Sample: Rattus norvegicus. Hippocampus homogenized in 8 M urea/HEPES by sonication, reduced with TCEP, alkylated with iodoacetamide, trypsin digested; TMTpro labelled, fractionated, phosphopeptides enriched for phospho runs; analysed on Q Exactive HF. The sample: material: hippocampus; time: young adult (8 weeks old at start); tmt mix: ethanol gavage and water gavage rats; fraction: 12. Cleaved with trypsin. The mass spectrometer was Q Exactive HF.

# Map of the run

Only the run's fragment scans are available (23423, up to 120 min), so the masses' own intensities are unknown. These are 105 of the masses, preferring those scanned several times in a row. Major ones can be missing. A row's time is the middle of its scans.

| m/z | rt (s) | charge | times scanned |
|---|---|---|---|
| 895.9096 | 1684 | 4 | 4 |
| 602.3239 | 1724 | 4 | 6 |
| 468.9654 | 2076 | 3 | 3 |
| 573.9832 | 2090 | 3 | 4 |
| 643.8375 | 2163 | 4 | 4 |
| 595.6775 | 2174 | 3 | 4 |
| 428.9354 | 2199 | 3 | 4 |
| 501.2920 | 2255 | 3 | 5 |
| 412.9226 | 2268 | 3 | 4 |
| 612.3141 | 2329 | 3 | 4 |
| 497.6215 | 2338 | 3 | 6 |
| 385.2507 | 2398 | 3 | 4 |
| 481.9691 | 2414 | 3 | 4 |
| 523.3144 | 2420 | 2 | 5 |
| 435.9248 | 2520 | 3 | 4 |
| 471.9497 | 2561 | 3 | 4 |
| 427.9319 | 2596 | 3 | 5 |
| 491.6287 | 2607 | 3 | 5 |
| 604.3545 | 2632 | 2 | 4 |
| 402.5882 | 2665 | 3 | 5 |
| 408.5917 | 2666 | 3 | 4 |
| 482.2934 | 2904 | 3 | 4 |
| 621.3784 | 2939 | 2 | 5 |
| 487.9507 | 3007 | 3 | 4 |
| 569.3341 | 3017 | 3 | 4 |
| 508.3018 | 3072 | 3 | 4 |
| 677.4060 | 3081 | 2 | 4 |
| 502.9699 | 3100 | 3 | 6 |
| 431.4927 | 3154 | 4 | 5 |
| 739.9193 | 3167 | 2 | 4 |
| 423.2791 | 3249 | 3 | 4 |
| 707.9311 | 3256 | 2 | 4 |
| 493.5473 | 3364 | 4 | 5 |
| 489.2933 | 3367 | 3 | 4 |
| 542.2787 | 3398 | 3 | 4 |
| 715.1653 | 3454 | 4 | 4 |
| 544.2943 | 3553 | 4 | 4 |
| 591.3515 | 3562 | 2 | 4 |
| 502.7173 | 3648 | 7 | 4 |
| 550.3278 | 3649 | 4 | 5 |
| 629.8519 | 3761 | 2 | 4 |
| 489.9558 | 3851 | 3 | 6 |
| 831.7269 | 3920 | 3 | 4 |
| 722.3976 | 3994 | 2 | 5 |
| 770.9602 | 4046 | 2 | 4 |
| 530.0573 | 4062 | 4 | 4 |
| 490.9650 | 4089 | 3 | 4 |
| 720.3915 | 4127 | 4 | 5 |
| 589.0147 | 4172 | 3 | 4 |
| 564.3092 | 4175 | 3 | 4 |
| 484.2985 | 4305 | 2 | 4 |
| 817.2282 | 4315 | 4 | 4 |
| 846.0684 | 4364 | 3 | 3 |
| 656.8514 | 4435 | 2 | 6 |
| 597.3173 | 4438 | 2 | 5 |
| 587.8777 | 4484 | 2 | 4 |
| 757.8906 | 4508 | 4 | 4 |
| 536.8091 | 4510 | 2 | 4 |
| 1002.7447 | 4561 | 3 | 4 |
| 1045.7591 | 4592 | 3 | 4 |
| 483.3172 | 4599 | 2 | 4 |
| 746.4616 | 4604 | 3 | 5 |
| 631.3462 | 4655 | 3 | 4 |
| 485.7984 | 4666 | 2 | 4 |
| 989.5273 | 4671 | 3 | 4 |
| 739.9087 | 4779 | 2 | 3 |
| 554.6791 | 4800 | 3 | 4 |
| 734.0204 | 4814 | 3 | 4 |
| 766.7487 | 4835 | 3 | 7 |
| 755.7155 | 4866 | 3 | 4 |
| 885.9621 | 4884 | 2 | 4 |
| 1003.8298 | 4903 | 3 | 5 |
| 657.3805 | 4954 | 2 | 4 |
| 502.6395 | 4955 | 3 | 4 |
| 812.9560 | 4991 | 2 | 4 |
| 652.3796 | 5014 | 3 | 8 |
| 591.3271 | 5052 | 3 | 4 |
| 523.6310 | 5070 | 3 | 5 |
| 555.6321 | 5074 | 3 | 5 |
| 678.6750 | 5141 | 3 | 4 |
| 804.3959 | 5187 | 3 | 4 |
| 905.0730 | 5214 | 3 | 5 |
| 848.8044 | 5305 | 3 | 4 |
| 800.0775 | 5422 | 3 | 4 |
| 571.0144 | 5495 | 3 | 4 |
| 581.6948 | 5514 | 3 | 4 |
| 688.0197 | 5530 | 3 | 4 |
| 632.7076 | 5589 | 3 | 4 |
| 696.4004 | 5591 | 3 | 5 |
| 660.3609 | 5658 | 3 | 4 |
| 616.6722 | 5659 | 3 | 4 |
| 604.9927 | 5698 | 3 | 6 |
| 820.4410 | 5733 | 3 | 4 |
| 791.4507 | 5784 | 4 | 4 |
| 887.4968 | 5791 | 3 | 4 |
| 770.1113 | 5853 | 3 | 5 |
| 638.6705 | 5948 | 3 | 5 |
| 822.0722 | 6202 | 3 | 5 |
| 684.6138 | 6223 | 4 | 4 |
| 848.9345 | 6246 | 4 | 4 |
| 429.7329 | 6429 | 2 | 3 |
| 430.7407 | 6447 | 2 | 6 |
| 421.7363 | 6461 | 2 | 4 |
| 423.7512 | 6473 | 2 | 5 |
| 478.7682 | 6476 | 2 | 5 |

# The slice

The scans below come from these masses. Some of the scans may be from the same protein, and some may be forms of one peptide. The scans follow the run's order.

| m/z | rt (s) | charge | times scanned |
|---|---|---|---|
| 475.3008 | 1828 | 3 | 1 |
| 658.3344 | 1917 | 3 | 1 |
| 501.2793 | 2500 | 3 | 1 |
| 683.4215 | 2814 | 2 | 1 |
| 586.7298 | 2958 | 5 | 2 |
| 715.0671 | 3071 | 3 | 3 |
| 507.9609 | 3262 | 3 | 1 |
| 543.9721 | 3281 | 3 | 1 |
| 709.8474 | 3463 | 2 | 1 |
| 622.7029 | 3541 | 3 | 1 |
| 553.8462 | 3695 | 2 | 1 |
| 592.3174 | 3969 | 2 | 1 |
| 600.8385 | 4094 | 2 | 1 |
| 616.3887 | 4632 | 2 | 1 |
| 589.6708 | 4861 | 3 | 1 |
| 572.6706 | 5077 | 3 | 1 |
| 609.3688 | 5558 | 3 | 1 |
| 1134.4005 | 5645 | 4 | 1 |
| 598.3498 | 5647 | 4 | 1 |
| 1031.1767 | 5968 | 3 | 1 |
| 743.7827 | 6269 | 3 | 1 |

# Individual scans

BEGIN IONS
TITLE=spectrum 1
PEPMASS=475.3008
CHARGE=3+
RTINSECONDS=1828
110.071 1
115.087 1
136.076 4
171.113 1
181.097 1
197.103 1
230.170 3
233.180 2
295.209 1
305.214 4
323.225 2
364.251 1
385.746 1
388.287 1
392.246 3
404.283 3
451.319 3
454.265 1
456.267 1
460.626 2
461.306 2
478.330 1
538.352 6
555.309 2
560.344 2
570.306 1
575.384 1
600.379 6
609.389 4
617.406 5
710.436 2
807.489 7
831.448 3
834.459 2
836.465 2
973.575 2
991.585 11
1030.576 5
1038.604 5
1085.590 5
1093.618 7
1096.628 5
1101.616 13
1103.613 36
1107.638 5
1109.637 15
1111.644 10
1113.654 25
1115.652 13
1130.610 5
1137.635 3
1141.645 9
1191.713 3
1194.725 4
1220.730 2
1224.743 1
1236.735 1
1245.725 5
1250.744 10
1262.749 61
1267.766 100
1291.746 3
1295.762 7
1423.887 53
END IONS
Peaks accounted for: 451.32 (y1) | 538.35 (y2) | 609.39 (y3) | 710.44 (y4) | 807.49 (y5) | 404.28 (b1) | 461.31 (b2) | 617.41 (b3) | 973.58 (b7) | 600.38 (b3-NH3) | 1423.89 (precursor) | 305.21 (intact tag)
Leading candidate: (+304.21)-VGRPTASK(+304.21)
Confidence in the match: 90%
Protein: Nuclear ubiquitous casein and cyclin-dependent kinase substrate 1 (Nucks1, Q9EPJ0)

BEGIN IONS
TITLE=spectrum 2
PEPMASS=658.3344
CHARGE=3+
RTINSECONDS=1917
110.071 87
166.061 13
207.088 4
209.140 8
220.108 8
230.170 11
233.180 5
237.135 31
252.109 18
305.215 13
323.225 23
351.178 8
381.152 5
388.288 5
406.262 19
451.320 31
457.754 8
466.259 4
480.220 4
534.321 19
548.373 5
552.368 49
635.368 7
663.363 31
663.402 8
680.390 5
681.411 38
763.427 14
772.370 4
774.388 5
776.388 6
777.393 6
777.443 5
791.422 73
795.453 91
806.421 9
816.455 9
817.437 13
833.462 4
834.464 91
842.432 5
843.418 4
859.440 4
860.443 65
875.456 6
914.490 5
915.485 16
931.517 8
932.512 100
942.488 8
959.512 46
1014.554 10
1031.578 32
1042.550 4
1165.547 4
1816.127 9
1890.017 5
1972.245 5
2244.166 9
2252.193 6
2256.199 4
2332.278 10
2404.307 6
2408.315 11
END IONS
Peaks accounted for: 451.32 (y1) | 552.37 (y2) | 681.41 (y3) | 795.45 (y4) | 932.51 (y5) | 1031.58 (y6) | 406.26 (b1) | 534.32 (b2) | 663.36 (b3) | 791.42 (b4) | 663.40 (y3-H2O) | 777.44 (y4-H2O) | 915.49 (y5-NH3) | 457.75 (y5-H2O++) | 1014.55 (y6-NH3) | 1165.55 (y7-NH3) | 774.39 (b4-NH3) | 635.37 (a3) | 763.43 (a4) | 209.14 (internal VH-CO) | 237.14 (internal VH) | 252.11 (internal HN) | 351.18 (internal VHN) | 381.15 (internal HNE) | 480.22 (internal VHNE) | 110.07 (Imm-H) | 305.22 (intact tag)
Leading candidate: (+304.21)-TQEQC(+47.98)VHNETK(+304.21)
Confidence in the match: 90%
Protein: Dynamin-like GTPase OPA1, mitochondrial (Opa1, Q2TA68)

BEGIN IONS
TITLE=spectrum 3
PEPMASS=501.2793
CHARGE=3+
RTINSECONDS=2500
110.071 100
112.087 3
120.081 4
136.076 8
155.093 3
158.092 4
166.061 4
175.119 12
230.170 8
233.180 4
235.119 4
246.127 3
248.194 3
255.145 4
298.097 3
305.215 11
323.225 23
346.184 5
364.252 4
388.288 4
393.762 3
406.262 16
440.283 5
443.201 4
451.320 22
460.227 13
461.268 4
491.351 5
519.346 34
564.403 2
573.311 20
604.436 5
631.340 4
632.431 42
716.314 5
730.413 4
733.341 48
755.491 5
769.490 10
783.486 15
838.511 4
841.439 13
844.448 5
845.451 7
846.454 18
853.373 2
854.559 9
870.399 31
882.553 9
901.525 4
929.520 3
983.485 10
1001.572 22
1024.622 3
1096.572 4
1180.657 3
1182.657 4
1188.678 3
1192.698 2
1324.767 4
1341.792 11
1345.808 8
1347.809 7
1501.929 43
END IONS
Peaks accounted for: 175.12 (y1) | 346.18 (y4) | 460.23 (y5) | 573.31 (y6) | 733.34 (y7) | 870.40 (y8) | 983.49 (y9) | 1096.57 (y10) | 406.26 (b1) | 519.35 (b2) | 632.43 (b3) | 769.49 (b4) | 929.52 (b5) | 158.09 (y1-NH3) | 443.20 (y5-NH3) | 716.31 (y7-NH3) | 853.37 (y8-NH3) | 491.35 (a2) | 604.44 (a3) | 901.53 (a5) | 298.10 (internal HC(+57.02)) | 110.07 (Imm-H) | 112.09 (Imm-R-NH3) | 305.22 (intact tag)
Leading candidate: (+304.21)-TIIHC(+57.02)LNGGGR
Confidence in the match: 99%
Protein: protein-tyrosine-phosphatase (Ptprk, A0ABK0LF19)

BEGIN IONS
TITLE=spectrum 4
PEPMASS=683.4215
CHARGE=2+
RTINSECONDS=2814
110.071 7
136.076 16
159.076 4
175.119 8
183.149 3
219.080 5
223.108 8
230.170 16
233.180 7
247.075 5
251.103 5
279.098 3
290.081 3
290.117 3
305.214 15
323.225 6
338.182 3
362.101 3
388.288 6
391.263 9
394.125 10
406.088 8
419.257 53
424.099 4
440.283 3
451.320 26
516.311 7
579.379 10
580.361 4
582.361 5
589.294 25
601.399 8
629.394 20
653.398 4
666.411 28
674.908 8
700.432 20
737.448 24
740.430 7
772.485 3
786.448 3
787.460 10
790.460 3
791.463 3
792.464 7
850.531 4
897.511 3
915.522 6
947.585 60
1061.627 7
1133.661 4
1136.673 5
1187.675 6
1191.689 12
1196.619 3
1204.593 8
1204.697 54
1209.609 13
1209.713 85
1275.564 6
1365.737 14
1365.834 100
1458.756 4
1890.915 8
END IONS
Peaks accounted for: 451.32 (y1) | 579.38 (y2) | 666.41 (y3) | 737.45 (y4) | 850.53 (y5) | 947.59 (y6) | 419.26 (b1) | 516.31 (b2) | 629.39 (b3) | 700.43 (b4) | 787.46 (b5) | 915.52 (b6) | 897.51 (b6-H2O) | 391.26 (a1) | 601.40 (a3) | 674.91 (precursor-NH3++) | 1365.83 (precursor) | 305.21 (intact tag)
Leading candidate: (+304.21)-NPLASQK(+304.21)
Confidence in the match: 99%
Protein: Glutamate receptor-interacting protein 1 (Grip1, P97879)

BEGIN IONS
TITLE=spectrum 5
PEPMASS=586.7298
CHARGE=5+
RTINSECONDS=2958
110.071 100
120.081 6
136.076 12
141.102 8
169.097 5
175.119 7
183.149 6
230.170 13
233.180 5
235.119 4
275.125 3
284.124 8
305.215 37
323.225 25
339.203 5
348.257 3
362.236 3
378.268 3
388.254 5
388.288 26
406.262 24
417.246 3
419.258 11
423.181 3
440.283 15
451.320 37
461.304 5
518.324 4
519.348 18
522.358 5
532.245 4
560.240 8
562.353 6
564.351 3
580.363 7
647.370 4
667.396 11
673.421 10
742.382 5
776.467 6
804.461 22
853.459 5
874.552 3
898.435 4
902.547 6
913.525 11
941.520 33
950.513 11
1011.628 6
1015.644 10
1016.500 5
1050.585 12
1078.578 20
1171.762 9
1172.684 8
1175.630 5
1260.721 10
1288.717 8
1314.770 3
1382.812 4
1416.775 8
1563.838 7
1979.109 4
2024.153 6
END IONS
Peaks accounted for: 451.32 (y1) | 580.36 (y2) | 667.40 (y3) | 853.46 (y5) | 950.51 (y6) | 1382.81 (y7) | 406.26 (b1) | 519.35 (b2) | 673.42 (b4) | 804.46 (b5) | 941.52 (b6) | 1078.58 (b7) | 1175.63 (b8) | 1288.72 (b9) | 1416.78 (b10) | 562.35 (y2-H2O) | 378.27 (a1) | 776.47 (a5) | 913.53 (a6) | 1050.59 (a7) | 1260.72 (a9) | 141.10 (internal PA-CO) | 169.10 (internal PA) | 235.12 (internal HP) | 275.13 (internal HH) | 284.12 (internal PAD) | 339.20 (internal PIQ) | 423.18 (internal PGMH) | 560.24 (internal PGMHH) | 564.35 (internal MK(+304.21)) | 902.55 (internal PIQMK(+304.21)) | 110.07 (Imm-H) | 305.22 (intact tag)
Leading candidate: (+304.21)-TLPGMHHPIQMK(+304.21)PADSEK(+304.21)
Confidence in the match: 99%
Protein: CUGBP Elav-like family member 2 (Celf2, Q792H5)

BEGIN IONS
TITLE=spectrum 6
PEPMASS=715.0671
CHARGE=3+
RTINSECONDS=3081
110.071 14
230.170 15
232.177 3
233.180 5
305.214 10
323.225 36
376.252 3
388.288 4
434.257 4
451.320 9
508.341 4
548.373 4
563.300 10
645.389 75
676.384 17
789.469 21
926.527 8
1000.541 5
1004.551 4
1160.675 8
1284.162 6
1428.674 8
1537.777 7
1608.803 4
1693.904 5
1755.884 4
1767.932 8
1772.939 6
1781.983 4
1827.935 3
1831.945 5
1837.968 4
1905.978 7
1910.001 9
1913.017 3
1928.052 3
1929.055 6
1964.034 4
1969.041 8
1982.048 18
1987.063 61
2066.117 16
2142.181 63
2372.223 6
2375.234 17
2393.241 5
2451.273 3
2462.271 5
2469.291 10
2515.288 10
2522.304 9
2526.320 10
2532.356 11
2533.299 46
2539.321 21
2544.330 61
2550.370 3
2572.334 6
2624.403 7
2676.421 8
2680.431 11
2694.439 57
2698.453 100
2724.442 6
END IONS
Peaks accounted for: none
Leading candidate: no peptide assigned

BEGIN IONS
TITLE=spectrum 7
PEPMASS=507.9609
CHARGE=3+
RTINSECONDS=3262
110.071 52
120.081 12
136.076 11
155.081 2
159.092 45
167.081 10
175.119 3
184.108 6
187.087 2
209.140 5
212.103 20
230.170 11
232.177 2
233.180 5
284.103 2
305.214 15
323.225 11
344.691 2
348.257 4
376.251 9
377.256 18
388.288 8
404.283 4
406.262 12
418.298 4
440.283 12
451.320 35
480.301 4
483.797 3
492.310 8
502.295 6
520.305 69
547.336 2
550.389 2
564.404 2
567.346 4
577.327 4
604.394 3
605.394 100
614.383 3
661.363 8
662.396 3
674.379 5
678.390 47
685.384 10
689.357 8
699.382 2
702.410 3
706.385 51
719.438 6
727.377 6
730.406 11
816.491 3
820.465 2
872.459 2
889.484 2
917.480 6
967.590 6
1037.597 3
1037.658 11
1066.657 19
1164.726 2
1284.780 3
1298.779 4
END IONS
Peaks accounted for: 451.32 (y1) | 605.39 (y3) | 719.44 (y4) | 816.49 (y5) | 406.26 (b1) | 520.31 (b2) | 706.39 (b3) | 917.48 (b5) | 702.41 (y4-NH3) | 689.36 (b3-NH3) | 492.31 (a2) | 678.39 (a3) | 889.48 (a5) | 155.08 (internal PG) | 184.11 (internal PN-CO) | 212.10 (internal PN) | 159.09 (Imm-W) | 305.21 (intact tag)
Leading candidate: (+304.21)-TNWPNPGK(+304.21)
Confidence in the match: 99%
Protein: RAD50-interacting protein 1 (Rint1, A0A8I5ZVY6)

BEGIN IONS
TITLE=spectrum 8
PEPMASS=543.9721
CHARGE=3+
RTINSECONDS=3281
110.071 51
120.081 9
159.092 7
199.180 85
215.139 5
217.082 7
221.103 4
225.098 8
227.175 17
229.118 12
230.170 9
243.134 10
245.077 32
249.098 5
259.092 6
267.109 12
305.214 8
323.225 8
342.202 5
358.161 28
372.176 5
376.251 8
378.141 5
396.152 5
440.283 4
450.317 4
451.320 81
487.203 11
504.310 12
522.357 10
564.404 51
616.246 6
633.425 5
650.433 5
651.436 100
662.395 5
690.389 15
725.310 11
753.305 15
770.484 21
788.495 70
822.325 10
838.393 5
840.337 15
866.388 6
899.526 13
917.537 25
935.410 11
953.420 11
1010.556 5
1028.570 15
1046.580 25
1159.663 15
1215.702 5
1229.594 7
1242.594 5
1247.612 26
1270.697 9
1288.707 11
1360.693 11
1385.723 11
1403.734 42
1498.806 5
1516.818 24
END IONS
Peaks accounted for: 451.32 (y1) | 564.40 (y2) | 651.44 (y3) | 788.50 (y4) | 917.54 (y5) | 1046.58 (y6) | 1159.66 (y7) | 1288.71 (y8) | 1403.73 (y9) | 1516.82 (y10) | 227.18 (b2) | 342.20 (b3) | 633.43 (y3-H2O) | 770.48 (y4-H2O) | 899.53 (y5-H2O) | 1028.57 (y6-H2O) | 1270.70 (y8-H2O) | 1385.72 (y9-H2O) | 1498.81 (y10-H2O) | 199.18 (a2) | 215.14 (internal EI-CO) | 217.08 (internal DE-CO) | 225.10 (internal HS) | 229.12 (internal LD) | 243.13 (internal EI) | 245.08 (internal DE) | 249.10 (internal EH-H2O) | 259.09 (internal EE) | 267.11 (internal EH) | 358.16 (internal LDE) | 372.18 (internal EIE) | 378.14 (internal EEH-H2O) | 396.15 (internal EEH) | 487.20 (internal DEIE) | 110.07 (Imm-H) | 305.21 (intact tag)
Leading candidate: ILDEIEEHSIK(+304.21)
Confidence in the match: 99%
Protein: Septin-2 (Septin2, Q91Y81)

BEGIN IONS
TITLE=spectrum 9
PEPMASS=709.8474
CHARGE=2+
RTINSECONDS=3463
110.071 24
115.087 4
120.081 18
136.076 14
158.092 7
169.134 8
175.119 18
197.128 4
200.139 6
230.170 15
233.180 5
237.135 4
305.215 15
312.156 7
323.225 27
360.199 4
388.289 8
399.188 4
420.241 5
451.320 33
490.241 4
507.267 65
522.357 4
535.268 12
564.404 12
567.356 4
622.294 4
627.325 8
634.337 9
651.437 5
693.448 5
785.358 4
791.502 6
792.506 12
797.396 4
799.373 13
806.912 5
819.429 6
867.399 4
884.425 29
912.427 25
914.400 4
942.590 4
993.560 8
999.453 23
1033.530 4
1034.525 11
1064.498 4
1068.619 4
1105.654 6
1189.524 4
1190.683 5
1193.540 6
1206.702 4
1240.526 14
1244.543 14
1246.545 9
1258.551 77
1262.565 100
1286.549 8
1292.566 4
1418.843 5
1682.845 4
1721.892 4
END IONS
Peaks accounted for: 175.12 (y1) | 360.20 (y4) | 507.27 (y5) | 622.29 (y6) | 785.36 (y7) | 884.43 (y8) | 999.45 (y9) | 420.24 (b1) | 535.27 (b2) | 634.34 (b3) | 797.40 (b4) | 912.43 (b5) | 158.09 (y1-NH3) | 490.24 (y5-NH3) | 867.40 (y8-NH3) | 120.08 (Imm-F) | 136.08 (Imm-Y) | 305.22 (intact tag)
Leading candidate: (+304.21)-DDVYDFGAGR
Confidence in the match: 99%
Protein: Voltage-dependent T-type calcium channel subunit alpha-1I (Cacna1i, Q9Z0Y8)

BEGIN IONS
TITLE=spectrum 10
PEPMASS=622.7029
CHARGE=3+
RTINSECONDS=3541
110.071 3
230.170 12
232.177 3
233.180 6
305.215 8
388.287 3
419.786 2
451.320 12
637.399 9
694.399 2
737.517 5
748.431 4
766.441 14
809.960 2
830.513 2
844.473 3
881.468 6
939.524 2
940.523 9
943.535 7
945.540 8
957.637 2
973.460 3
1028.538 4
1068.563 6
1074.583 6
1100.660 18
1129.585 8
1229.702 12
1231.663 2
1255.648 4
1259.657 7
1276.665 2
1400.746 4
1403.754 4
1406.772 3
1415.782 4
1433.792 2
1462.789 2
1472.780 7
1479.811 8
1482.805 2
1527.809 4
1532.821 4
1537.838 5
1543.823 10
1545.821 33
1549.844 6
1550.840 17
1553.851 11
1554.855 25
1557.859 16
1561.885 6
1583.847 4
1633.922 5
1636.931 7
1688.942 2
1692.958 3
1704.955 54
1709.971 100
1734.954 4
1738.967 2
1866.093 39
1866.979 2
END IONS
Peaks accounted for: 451.32 (y1) | 637.40 (y2) | 766.44 (y3) | 881.47 (y4) | 1028.54 (y5) | 1129.59 (y6) | 737.52 (b1) | 419.79 (b2++) | 1100.66 (b4) | 1229.70 (b5) | 1415.78 (b6) | 748.43 (y3-H2O) | 957.64 (a3) | 1866.09 (precursor) | 305.22 (intact tag)
Leading candidate: (+304.21)-K(+304.21)TFDEWK(+304.21)
Confidence in the match: 99%
Protein: Dynamin-like GTPase OPA1, mitochondrial (Opa1, Q2TA68)

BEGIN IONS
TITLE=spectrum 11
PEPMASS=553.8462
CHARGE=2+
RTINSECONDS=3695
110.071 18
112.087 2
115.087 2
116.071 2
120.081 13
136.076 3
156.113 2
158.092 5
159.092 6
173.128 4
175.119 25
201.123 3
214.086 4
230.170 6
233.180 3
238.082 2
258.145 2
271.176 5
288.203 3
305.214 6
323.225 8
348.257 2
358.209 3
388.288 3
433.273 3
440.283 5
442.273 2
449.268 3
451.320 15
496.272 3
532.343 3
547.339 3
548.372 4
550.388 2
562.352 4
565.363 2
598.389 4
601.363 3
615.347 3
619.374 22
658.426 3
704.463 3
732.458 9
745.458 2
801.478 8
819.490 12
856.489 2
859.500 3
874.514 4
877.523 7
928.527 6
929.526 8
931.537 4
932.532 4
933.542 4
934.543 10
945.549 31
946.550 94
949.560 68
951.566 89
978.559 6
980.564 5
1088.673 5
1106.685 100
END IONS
Peaks accounted for: 175.12 (y1) | 288.20 (y2) | 658.43 (y6) | 745.46 (y7) | 449.27 (b2) | 562.35 (b3) | 619.37 (b4) | 732.46 (b5) | 819.49 (b6) | 158.09 (y1-NH3) | 271.18 (y2-NH3) | 358.21 (y3-NH3) | 601.36 (b4-H2O) | 801.48 (b6-H2O) | 704.46 (a5) | 1106.69 (precursor) | 112.09 (Imm-R-NH3) | 305.21 (intact tag)
Leading candidate: (+304.21)-GSLGLSLR
Confidence in the match: 99%
Protein: Leucine-rich repeat transmembrane neuronal protein 2 (Lrrtm2, D4A7P2)

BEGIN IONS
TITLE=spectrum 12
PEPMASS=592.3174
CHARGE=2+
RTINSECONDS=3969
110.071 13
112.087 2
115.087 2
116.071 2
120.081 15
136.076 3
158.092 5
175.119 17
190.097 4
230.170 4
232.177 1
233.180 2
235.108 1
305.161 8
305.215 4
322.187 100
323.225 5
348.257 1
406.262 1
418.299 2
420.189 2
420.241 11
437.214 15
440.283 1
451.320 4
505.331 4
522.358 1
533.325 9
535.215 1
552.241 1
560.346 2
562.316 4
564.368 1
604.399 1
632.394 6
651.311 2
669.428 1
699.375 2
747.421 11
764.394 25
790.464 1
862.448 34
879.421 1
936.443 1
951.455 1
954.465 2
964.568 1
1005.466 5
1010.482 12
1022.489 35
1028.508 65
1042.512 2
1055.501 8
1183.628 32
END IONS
Peaks accounted for: 175.12 (y1) | 322.19 (y2) | 437.21 (y3) | 552.24 (y4) | 651.31 (y5) | 764.39 (y6) | 420.24 (b1) | 533.33 (b2) | 632.39 (b3) | 747.42 (b4) | 862.45 (b5) | 158.09 (y1-NH3) | 305.16 (y2-NH3) | 420.19 (y3-NH3) | 535.22 (y4-NH3) | 505.33 (a2) | 604.40 (a3) | 1183.63 (precursor) | 112.09 (Imm-R-NH3) | 120.08 (Imm-F) | 305.22 (intact tag)
Leading candidate: (+304.21)-DLVDDFR
Confidence in the match: 99%
Protein: RAD50-interacting protein 1 (Rint1, A0A8I5ZVY6)

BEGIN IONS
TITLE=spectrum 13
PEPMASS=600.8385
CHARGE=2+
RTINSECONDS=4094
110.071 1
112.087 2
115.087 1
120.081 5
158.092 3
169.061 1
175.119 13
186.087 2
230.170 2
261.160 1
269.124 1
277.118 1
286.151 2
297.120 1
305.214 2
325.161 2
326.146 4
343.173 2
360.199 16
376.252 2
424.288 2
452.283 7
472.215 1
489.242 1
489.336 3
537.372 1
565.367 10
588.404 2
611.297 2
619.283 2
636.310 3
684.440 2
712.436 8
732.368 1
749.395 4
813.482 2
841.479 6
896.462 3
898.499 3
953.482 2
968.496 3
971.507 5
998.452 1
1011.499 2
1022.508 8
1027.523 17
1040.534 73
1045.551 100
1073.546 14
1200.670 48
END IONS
Peaks accounted for: 175.12 (y1) | 360.20 (y3) | 489.24 (y4) | 636.31 (y5) | 749.40 (y6) | 452.28 (b1) | 565.37 (b2) | 712.44 (b3) | 841.48 (b4) | 898.50 (b5) | 158.09 (y1-NH3) | 286.15 (y2-NH3) | 343.17 (y3-NH3) | 472.22 (y4-NH3) | 619.28 (y5-NH3) | 732.37 (y6-NH3) | 424.29 (a1) | 537.37 (a2) | 684.44 (a3) | 813.48 (a4) | 1200.67 (precursor) | 112.09 (Imm-R-NH3) | 120.08 (Imm-F) | 305.21 (intact tag)
Leading candidate: (+304.21)-FLFEGQR
Confidence in the match: 99%
Protein: Small ubiquitin-related modifier 1 (Sumo1, Q5I0H3)

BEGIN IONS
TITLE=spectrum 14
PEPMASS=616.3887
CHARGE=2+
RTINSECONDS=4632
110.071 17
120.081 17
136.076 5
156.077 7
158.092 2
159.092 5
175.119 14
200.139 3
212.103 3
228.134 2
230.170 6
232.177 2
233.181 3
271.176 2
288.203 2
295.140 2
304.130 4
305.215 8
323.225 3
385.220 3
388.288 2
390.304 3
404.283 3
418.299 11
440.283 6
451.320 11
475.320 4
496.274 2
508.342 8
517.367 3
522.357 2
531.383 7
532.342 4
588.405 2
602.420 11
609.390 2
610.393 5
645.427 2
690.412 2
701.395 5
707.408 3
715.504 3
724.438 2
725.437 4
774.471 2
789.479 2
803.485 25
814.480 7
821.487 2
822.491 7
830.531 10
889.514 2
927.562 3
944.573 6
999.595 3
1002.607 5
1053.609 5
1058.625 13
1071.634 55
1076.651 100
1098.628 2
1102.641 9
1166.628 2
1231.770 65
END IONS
Peaks accounted for: 175.12 (y1) | 288.20 (y2) | 701.40 (y6) | 814.48 (y7) | 418.30 (b1) | 531.38 (b2) | 602.42 (b3) | 715.50 (b4) | 830.53 (b5) | 944.57 (b6) | 158.09 (y1-NH3) | 271.18 (y2-NH3) | 385.22 (y3-NH3) | 390.30 (a1) | 1231.77 (precursor) | 305.22 (intact tag)
Leading candidate: (+304.21)-LLAIDNIR
Confidence in the match: 99%
Protein: Glutamate receptor-interacting protein 1 (Grip1, P97879) (or a close relative)

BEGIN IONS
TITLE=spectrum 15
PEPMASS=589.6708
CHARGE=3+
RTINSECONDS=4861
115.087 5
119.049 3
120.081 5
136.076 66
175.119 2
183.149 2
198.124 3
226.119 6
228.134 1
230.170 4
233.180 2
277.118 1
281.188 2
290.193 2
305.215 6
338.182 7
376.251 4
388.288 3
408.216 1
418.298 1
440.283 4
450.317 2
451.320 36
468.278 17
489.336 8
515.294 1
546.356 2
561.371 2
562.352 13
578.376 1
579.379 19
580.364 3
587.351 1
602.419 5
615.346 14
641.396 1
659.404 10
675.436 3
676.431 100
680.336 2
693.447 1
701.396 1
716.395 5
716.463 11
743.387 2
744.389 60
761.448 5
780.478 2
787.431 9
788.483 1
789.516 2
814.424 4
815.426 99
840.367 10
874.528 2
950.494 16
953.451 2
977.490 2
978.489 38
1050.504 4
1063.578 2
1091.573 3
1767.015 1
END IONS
Peaks accounted for: 451.32 (y1) | 579.38 (y2) | 290.19 (y2++) | 676.43 (y3) | 789.52 (y4) | 468.28 (b1) | 615.35 (b2) | 744.39 (b3) | 815.43 (b4) | 978.49 (b5) | 1091.57 (b6) | 561.37 (y2-H2O) | 562.35 (y2-NH3) | 659.40 (y3-NH3) | 440.28 (a1) | 587.35 (a2) | 716.40 (a3) | 787.43 (a4) | 950.49 (a5) | 1063.58 (a6) | 198.12 (internal PQ-CO) | 226.12 (internal PQ) | 277.12 (internal FE) | 120.08 (Imm-F) | 136.08 (Imm-Y) | 305.22 (intact tag)
Leading candidate: (+304.21)-YFEAYLPQK(+304.21)
Confidence in the match: 99%
Protein: 5-hydroxymethyl-dUMP N-hydrolase (Dnph1, O35820)

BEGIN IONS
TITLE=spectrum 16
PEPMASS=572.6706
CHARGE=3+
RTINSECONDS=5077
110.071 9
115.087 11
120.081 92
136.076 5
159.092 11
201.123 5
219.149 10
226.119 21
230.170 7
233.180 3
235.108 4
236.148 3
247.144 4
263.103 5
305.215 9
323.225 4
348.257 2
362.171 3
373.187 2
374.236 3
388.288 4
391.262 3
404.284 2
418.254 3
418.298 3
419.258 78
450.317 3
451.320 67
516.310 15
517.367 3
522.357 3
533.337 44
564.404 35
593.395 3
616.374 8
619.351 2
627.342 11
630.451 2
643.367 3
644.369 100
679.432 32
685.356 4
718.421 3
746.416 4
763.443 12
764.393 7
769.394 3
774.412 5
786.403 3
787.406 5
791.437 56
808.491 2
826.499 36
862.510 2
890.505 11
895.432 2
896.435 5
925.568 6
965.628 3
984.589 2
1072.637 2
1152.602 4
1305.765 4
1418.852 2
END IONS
Peaks accounted for: 451.32 (y1) | 564.40 (y2) | 679.43 (y3) | 826.50 (y4) | 925.57 (y5) | 1072.64 (y6) | 419.26 (b1) | 516.31 (b2) | 644.37 (b3) | 791.44 (b4) | 890.51 (b5) | 1152.60 (b7) | 808.49 (y4-H2O) | 627.34 (b3-NH3) | 774.41 (b4-NH3) | 391.26 (a1) | 616.37 (a3) | 763.44 (a4) | 862.51 (a5) | 219.15 (internal FV-CO) | 226.12 (internal PQ) | 235.11 (internal FD-CO) | 247.14 (internal FV) | 263.10 (internal FD) | 362.17 (internal VFD) | 373.19 (internal PQF) | 120.08 (Imm-F) | 305.22 (intact tag)
Leading candidate: (+304.21)-NPQFVFDIK(+304.21)
Confidence in the match: 99%
Protein: Plexin C1 (Plxnc1, A0A8I5ZKT8)

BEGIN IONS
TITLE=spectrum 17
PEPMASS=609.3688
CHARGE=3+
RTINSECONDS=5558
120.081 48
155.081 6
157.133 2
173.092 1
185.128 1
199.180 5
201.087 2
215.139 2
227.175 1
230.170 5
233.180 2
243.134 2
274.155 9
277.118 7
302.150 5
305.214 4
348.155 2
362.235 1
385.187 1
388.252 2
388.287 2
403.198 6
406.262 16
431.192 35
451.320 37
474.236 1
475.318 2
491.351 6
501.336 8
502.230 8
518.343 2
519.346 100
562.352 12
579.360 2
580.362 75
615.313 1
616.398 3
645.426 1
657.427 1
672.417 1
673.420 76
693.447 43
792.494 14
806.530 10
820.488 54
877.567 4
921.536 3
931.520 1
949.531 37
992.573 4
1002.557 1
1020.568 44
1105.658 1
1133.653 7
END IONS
Peaks accounted for: 451.32 (y1) | 580.36 (y2) | 693.45 (y3) | 806.53 (y4) | 877.57 (y5) | 406.26 (b1) | 519.35 (b2) | 616.40 (b3) | 673.42 (b4) | 820.49 (b5) | 949.53 (b6) | 1020.57 (b7) | 1133.65 (b8) | 562.35 (y2-H2O) | 501.34 (b2-H2O) | 931.52 (b6-H2O) | 1002.56 (b7-H2O) | 491.35 (a2) | 645.43 (a4) | 792.49 (a5) | 921.54 (a6) | 992.57 (a7) | 1105.66 (a8) | 155.08 (internal PG) | 157.13 (internal AL-CO) | 173.09 (internal EA-CO) | 185.13 (internal AL) | 199.18 (internal LI-CO) | 201.09 (internal EA) | 215.14 (internal IE-CO) | 227.18 (internal LI) | 243.13 (internal IE) | 277.12 (internal FE) | 302.15 (internal PGF) | 348.16 (internal FEA) | 431.19 (internal PGFE) | 502.23 (internal PGFEA) | 615.31 (internal PGFEAL) | 120.08 (Imm-F) | 305.21 (intact tag)
Leading candidate: (+304.21)-TIPGFEALIEK(+304.21)
Confidence in the match: 99%
Protein: phosphatidylinositol-3,5-bisphosphate 3-phosphatase (Mtmr1, A0A8I5Y1D5)

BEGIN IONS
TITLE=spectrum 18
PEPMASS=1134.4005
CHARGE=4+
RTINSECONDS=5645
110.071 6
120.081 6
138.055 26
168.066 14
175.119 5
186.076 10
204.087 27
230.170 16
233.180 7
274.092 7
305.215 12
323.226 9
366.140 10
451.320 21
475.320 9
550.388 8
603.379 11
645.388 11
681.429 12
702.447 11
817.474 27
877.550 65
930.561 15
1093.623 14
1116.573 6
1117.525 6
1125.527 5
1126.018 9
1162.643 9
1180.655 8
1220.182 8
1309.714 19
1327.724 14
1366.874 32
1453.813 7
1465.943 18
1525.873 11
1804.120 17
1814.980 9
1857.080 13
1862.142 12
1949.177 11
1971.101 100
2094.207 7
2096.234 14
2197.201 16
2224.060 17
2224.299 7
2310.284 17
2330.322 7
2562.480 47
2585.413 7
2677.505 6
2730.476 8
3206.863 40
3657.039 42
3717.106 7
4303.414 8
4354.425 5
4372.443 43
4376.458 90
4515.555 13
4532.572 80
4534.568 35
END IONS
Peaks accounted for: 451.32 (y1) | 550.39 (y2) | 681.43 (y3) | 877.55 (y5) | 1366.87 (y7) | 1465.94 (y8) | 1862.14 (y12) | 1949.18 (y13) | 2096.23 (y14) | 2224.30 (y15) | 475.32 (b2) | 603.38 (b3) | 702.45 (b4) | 817.47 (b5) | 930.56 (b6) | 1093.62 (b7) | 1180.66 (b8) | 1327.72 (b9) | 1857.08 (b11) | 1220.18 (b16++) | 2730.48 (b19) | 1162.64 (b8-H2O) | 1309.71 (b9-H2O) | 4534.57 (precursor) | 645.39 (internal PK(+304.21)D) | 120.08 (Imm-F) | 305.22 (intact tag)
Leading candidate: (+304.21)-GIQVDIYSFPK(+304.21)DPEIQFSGPLEVGK(+304.21)PVMVK(+304.21)
Confidence in the match: 99%
Protein: Vascular cell adhesion protein 1 (Vcam1, P29534)

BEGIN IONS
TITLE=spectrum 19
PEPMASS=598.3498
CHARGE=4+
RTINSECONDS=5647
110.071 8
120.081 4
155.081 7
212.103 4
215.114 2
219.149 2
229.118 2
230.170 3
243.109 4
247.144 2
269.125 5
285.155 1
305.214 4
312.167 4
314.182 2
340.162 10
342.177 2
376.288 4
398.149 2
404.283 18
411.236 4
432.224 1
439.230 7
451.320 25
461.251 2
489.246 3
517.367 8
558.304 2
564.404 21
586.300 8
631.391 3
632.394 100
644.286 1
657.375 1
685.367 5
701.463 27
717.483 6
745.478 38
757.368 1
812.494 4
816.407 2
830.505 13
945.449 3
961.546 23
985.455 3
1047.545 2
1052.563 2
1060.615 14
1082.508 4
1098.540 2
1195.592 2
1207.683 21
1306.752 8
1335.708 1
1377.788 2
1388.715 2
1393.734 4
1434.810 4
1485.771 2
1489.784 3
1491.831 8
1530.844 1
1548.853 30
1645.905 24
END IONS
Peaks accounted for: 451.32 (y1) | 564.40 (y2) | 701.46 (y3) | 830.51 (y4) | 961.55 (y5) | 1060.62 (y6) | 1207.68 (y7) | 1306.75 (y8) | 1377.79 (y9) | 1434.81 (y10) | 1491.83 (y11) | 1548.85 (y12) | 1645.91 (y13) | 404.28 (b1) | 517.37 (b2) | 632.39 (b3) | 745.48 (b4) | 812.49 (y4-H2O) | 1530.84 (y12-H2O) | 376.29 (a1) | 717.48 (a4) | 155.08 (internal PG) | 212.10 (internal PGG) | 219.15 (internal VF-CO) | 229.12 (internal ID) | 243.11 (internal GGGA) | 247.14 (internal VF) | 269.13 (internal PGGG) | 285.16 (internal GGAV) | 340.16 (internal PGGGA) | 398.15 (internal MEH) | 439.23 (internal PGGGAV) | 110.07 (Imm-H) | 120.08 (Imm-F) | 305.21 (intact tag)
Leading candidate: (+304.21)-VIDLPGGGAVFVMEHLK(+304.21)
Confidence in the match: 99%
Protein: protein-ribulosamine 3-kinase (Fn3k, D3ZZU8)

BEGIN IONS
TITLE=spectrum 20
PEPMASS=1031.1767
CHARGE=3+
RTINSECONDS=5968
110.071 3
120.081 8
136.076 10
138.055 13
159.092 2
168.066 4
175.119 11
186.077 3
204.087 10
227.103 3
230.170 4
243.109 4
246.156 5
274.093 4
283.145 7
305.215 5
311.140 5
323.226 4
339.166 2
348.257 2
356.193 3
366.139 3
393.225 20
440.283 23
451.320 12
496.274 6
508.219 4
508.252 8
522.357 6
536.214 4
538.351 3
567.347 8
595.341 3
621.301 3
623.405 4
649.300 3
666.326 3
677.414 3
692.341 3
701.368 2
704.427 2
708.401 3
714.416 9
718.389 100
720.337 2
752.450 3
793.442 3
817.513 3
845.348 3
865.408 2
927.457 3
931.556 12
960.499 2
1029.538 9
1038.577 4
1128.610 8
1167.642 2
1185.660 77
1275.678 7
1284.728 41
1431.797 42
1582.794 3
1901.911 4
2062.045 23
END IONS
Peaks accounted for: none
Leading candidate: not identified

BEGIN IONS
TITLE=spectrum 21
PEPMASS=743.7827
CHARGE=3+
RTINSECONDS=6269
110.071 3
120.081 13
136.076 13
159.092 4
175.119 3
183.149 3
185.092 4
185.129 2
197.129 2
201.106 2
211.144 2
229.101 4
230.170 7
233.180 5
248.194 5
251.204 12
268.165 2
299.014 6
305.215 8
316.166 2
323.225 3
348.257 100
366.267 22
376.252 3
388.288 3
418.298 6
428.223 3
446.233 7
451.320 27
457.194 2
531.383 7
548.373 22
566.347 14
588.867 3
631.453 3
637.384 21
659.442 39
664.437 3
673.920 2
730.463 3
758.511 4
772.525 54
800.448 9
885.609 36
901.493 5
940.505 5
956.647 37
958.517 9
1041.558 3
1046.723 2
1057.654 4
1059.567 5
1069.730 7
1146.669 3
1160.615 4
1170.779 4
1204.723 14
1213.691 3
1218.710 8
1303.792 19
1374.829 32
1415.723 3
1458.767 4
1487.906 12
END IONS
Peaks accounted for: 451.32 (y1) | 566.35 (y2) | 637.38 (y3) | 800.45 (y4) | 901.49 (y5) | 958.52 (y6) | 1059.57 (y7) | 1160.62 (y8) | 418.30 (b1) | 531.38 (b2) | 659.44 (b3) | 772.53 (b4) | 885.61 (b5) | 956.65 (b6) | 1069.73 (b7) | 1170.78 (b8) | 940.51 (y6-H2O) | 1041.56 (y7-H2O) | 185.13 (internal LA) | 136.08 (Imm-Y) | 305.22 (intact tag)
Leading candidate: (+304.21)-LLQILAITTGTYADK(+304.21)
Confidence in the match: 99%
Protein: HECT and RLD domain containing E3 ubiquitin protein ligase family member 1 (Herc1, A0A0G2JTT6)

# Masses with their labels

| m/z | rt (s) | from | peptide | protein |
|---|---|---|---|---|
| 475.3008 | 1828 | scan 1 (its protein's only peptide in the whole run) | (+304.21)-VGRPTASK(+304.21) | Nucks1 (rests on one peptide) |
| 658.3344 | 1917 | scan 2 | (+304.21)-TQEQC(+47.98)VHNETK(+304.21) | Opa1 |
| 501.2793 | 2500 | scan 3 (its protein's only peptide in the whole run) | (+304.21)-TIIHC(+57.02)LNGGGR | Ptprk (rests on one peptide) |
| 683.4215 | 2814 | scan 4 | (+304.21)-NPLASQK(+304.21) | Grip1 |
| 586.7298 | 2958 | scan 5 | (+304.21)-TLPGMHHPIQMK(+304.21)PADSEK(+304.21) | Celf2 |
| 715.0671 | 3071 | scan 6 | no label | - |
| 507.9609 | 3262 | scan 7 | (+304.21)-TNWPNPGK(+304.21) | Rint1 |
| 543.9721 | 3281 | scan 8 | ILDEIEEHSIK(+304.21) | Septin2 |
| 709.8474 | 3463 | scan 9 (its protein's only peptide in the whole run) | (+304.21)-DDVYDFGAGR | Cacna1i (rests on one peptide) |
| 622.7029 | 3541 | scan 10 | (+304.21)-K(+304.21)TFDEWK(+304.21) | Opa1 |
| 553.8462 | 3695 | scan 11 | (+304.21)-GSLGLSLR | Lrrtm2 |
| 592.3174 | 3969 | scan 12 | (+304.21)-DLVDDFR | Rint1 |
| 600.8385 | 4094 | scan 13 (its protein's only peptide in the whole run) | (+304.21)-FLFEGQR | Sumo1 (rests on one peptide) |
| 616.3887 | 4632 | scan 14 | (+304.21)-LLAIDNIR | Grip1 (or a close relative) |
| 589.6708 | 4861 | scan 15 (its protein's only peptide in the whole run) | (+304.21)-YFEAYLPQK(+304.21) | Dnph1 (rests on one peptide) |
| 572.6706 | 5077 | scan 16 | (+304.21)-NPQFVFDIK(+304.21) | Plxnc1 |
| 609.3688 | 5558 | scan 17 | (+304.21)-TIPGFEALIEK(+304.21) | Mtmr1 |
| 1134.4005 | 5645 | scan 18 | (+304.21)-GIQVDIYSFPK(+304.21)DPEIQFSGPLEVGK(+304.21)PVMVK(+304.21) | Vcam1 |
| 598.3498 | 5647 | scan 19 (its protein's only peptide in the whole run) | (+304.21)-VIDLPGGGAVFVMEHLK(+304.21) | Fn3k (rests on one peptide) |
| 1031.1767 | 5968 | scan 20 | no label | - |
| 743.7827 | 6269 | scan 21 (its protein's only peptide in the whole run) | (+304.21)-LLQILAITTGTYADK(+304.21) | Herc1 (rests on one peptide) |

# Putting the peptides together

- Scans 2 and 10: 2 peptides of Dynamin-like GTPase OPA1, mitochondrial (Opa1, Q2TA68). These scans cover residues 117-123 and 782-792 of its 960 residues.
- Scans 4 and 14: 2 peptides of Glutamate receptor-interacting protein 1 (Grip1, P97879). These scans cover residues 622-629 and 1069-1075 of its 1112 residues. 1 of the peptides could also come from a close relative.
- Scans 7 and 12: 2 peptides of RAD50-interacting protein 1 (Rint1, A0A8I5ZVY6). These scans cover residues 511-517 and 785-792 of its 792 residues.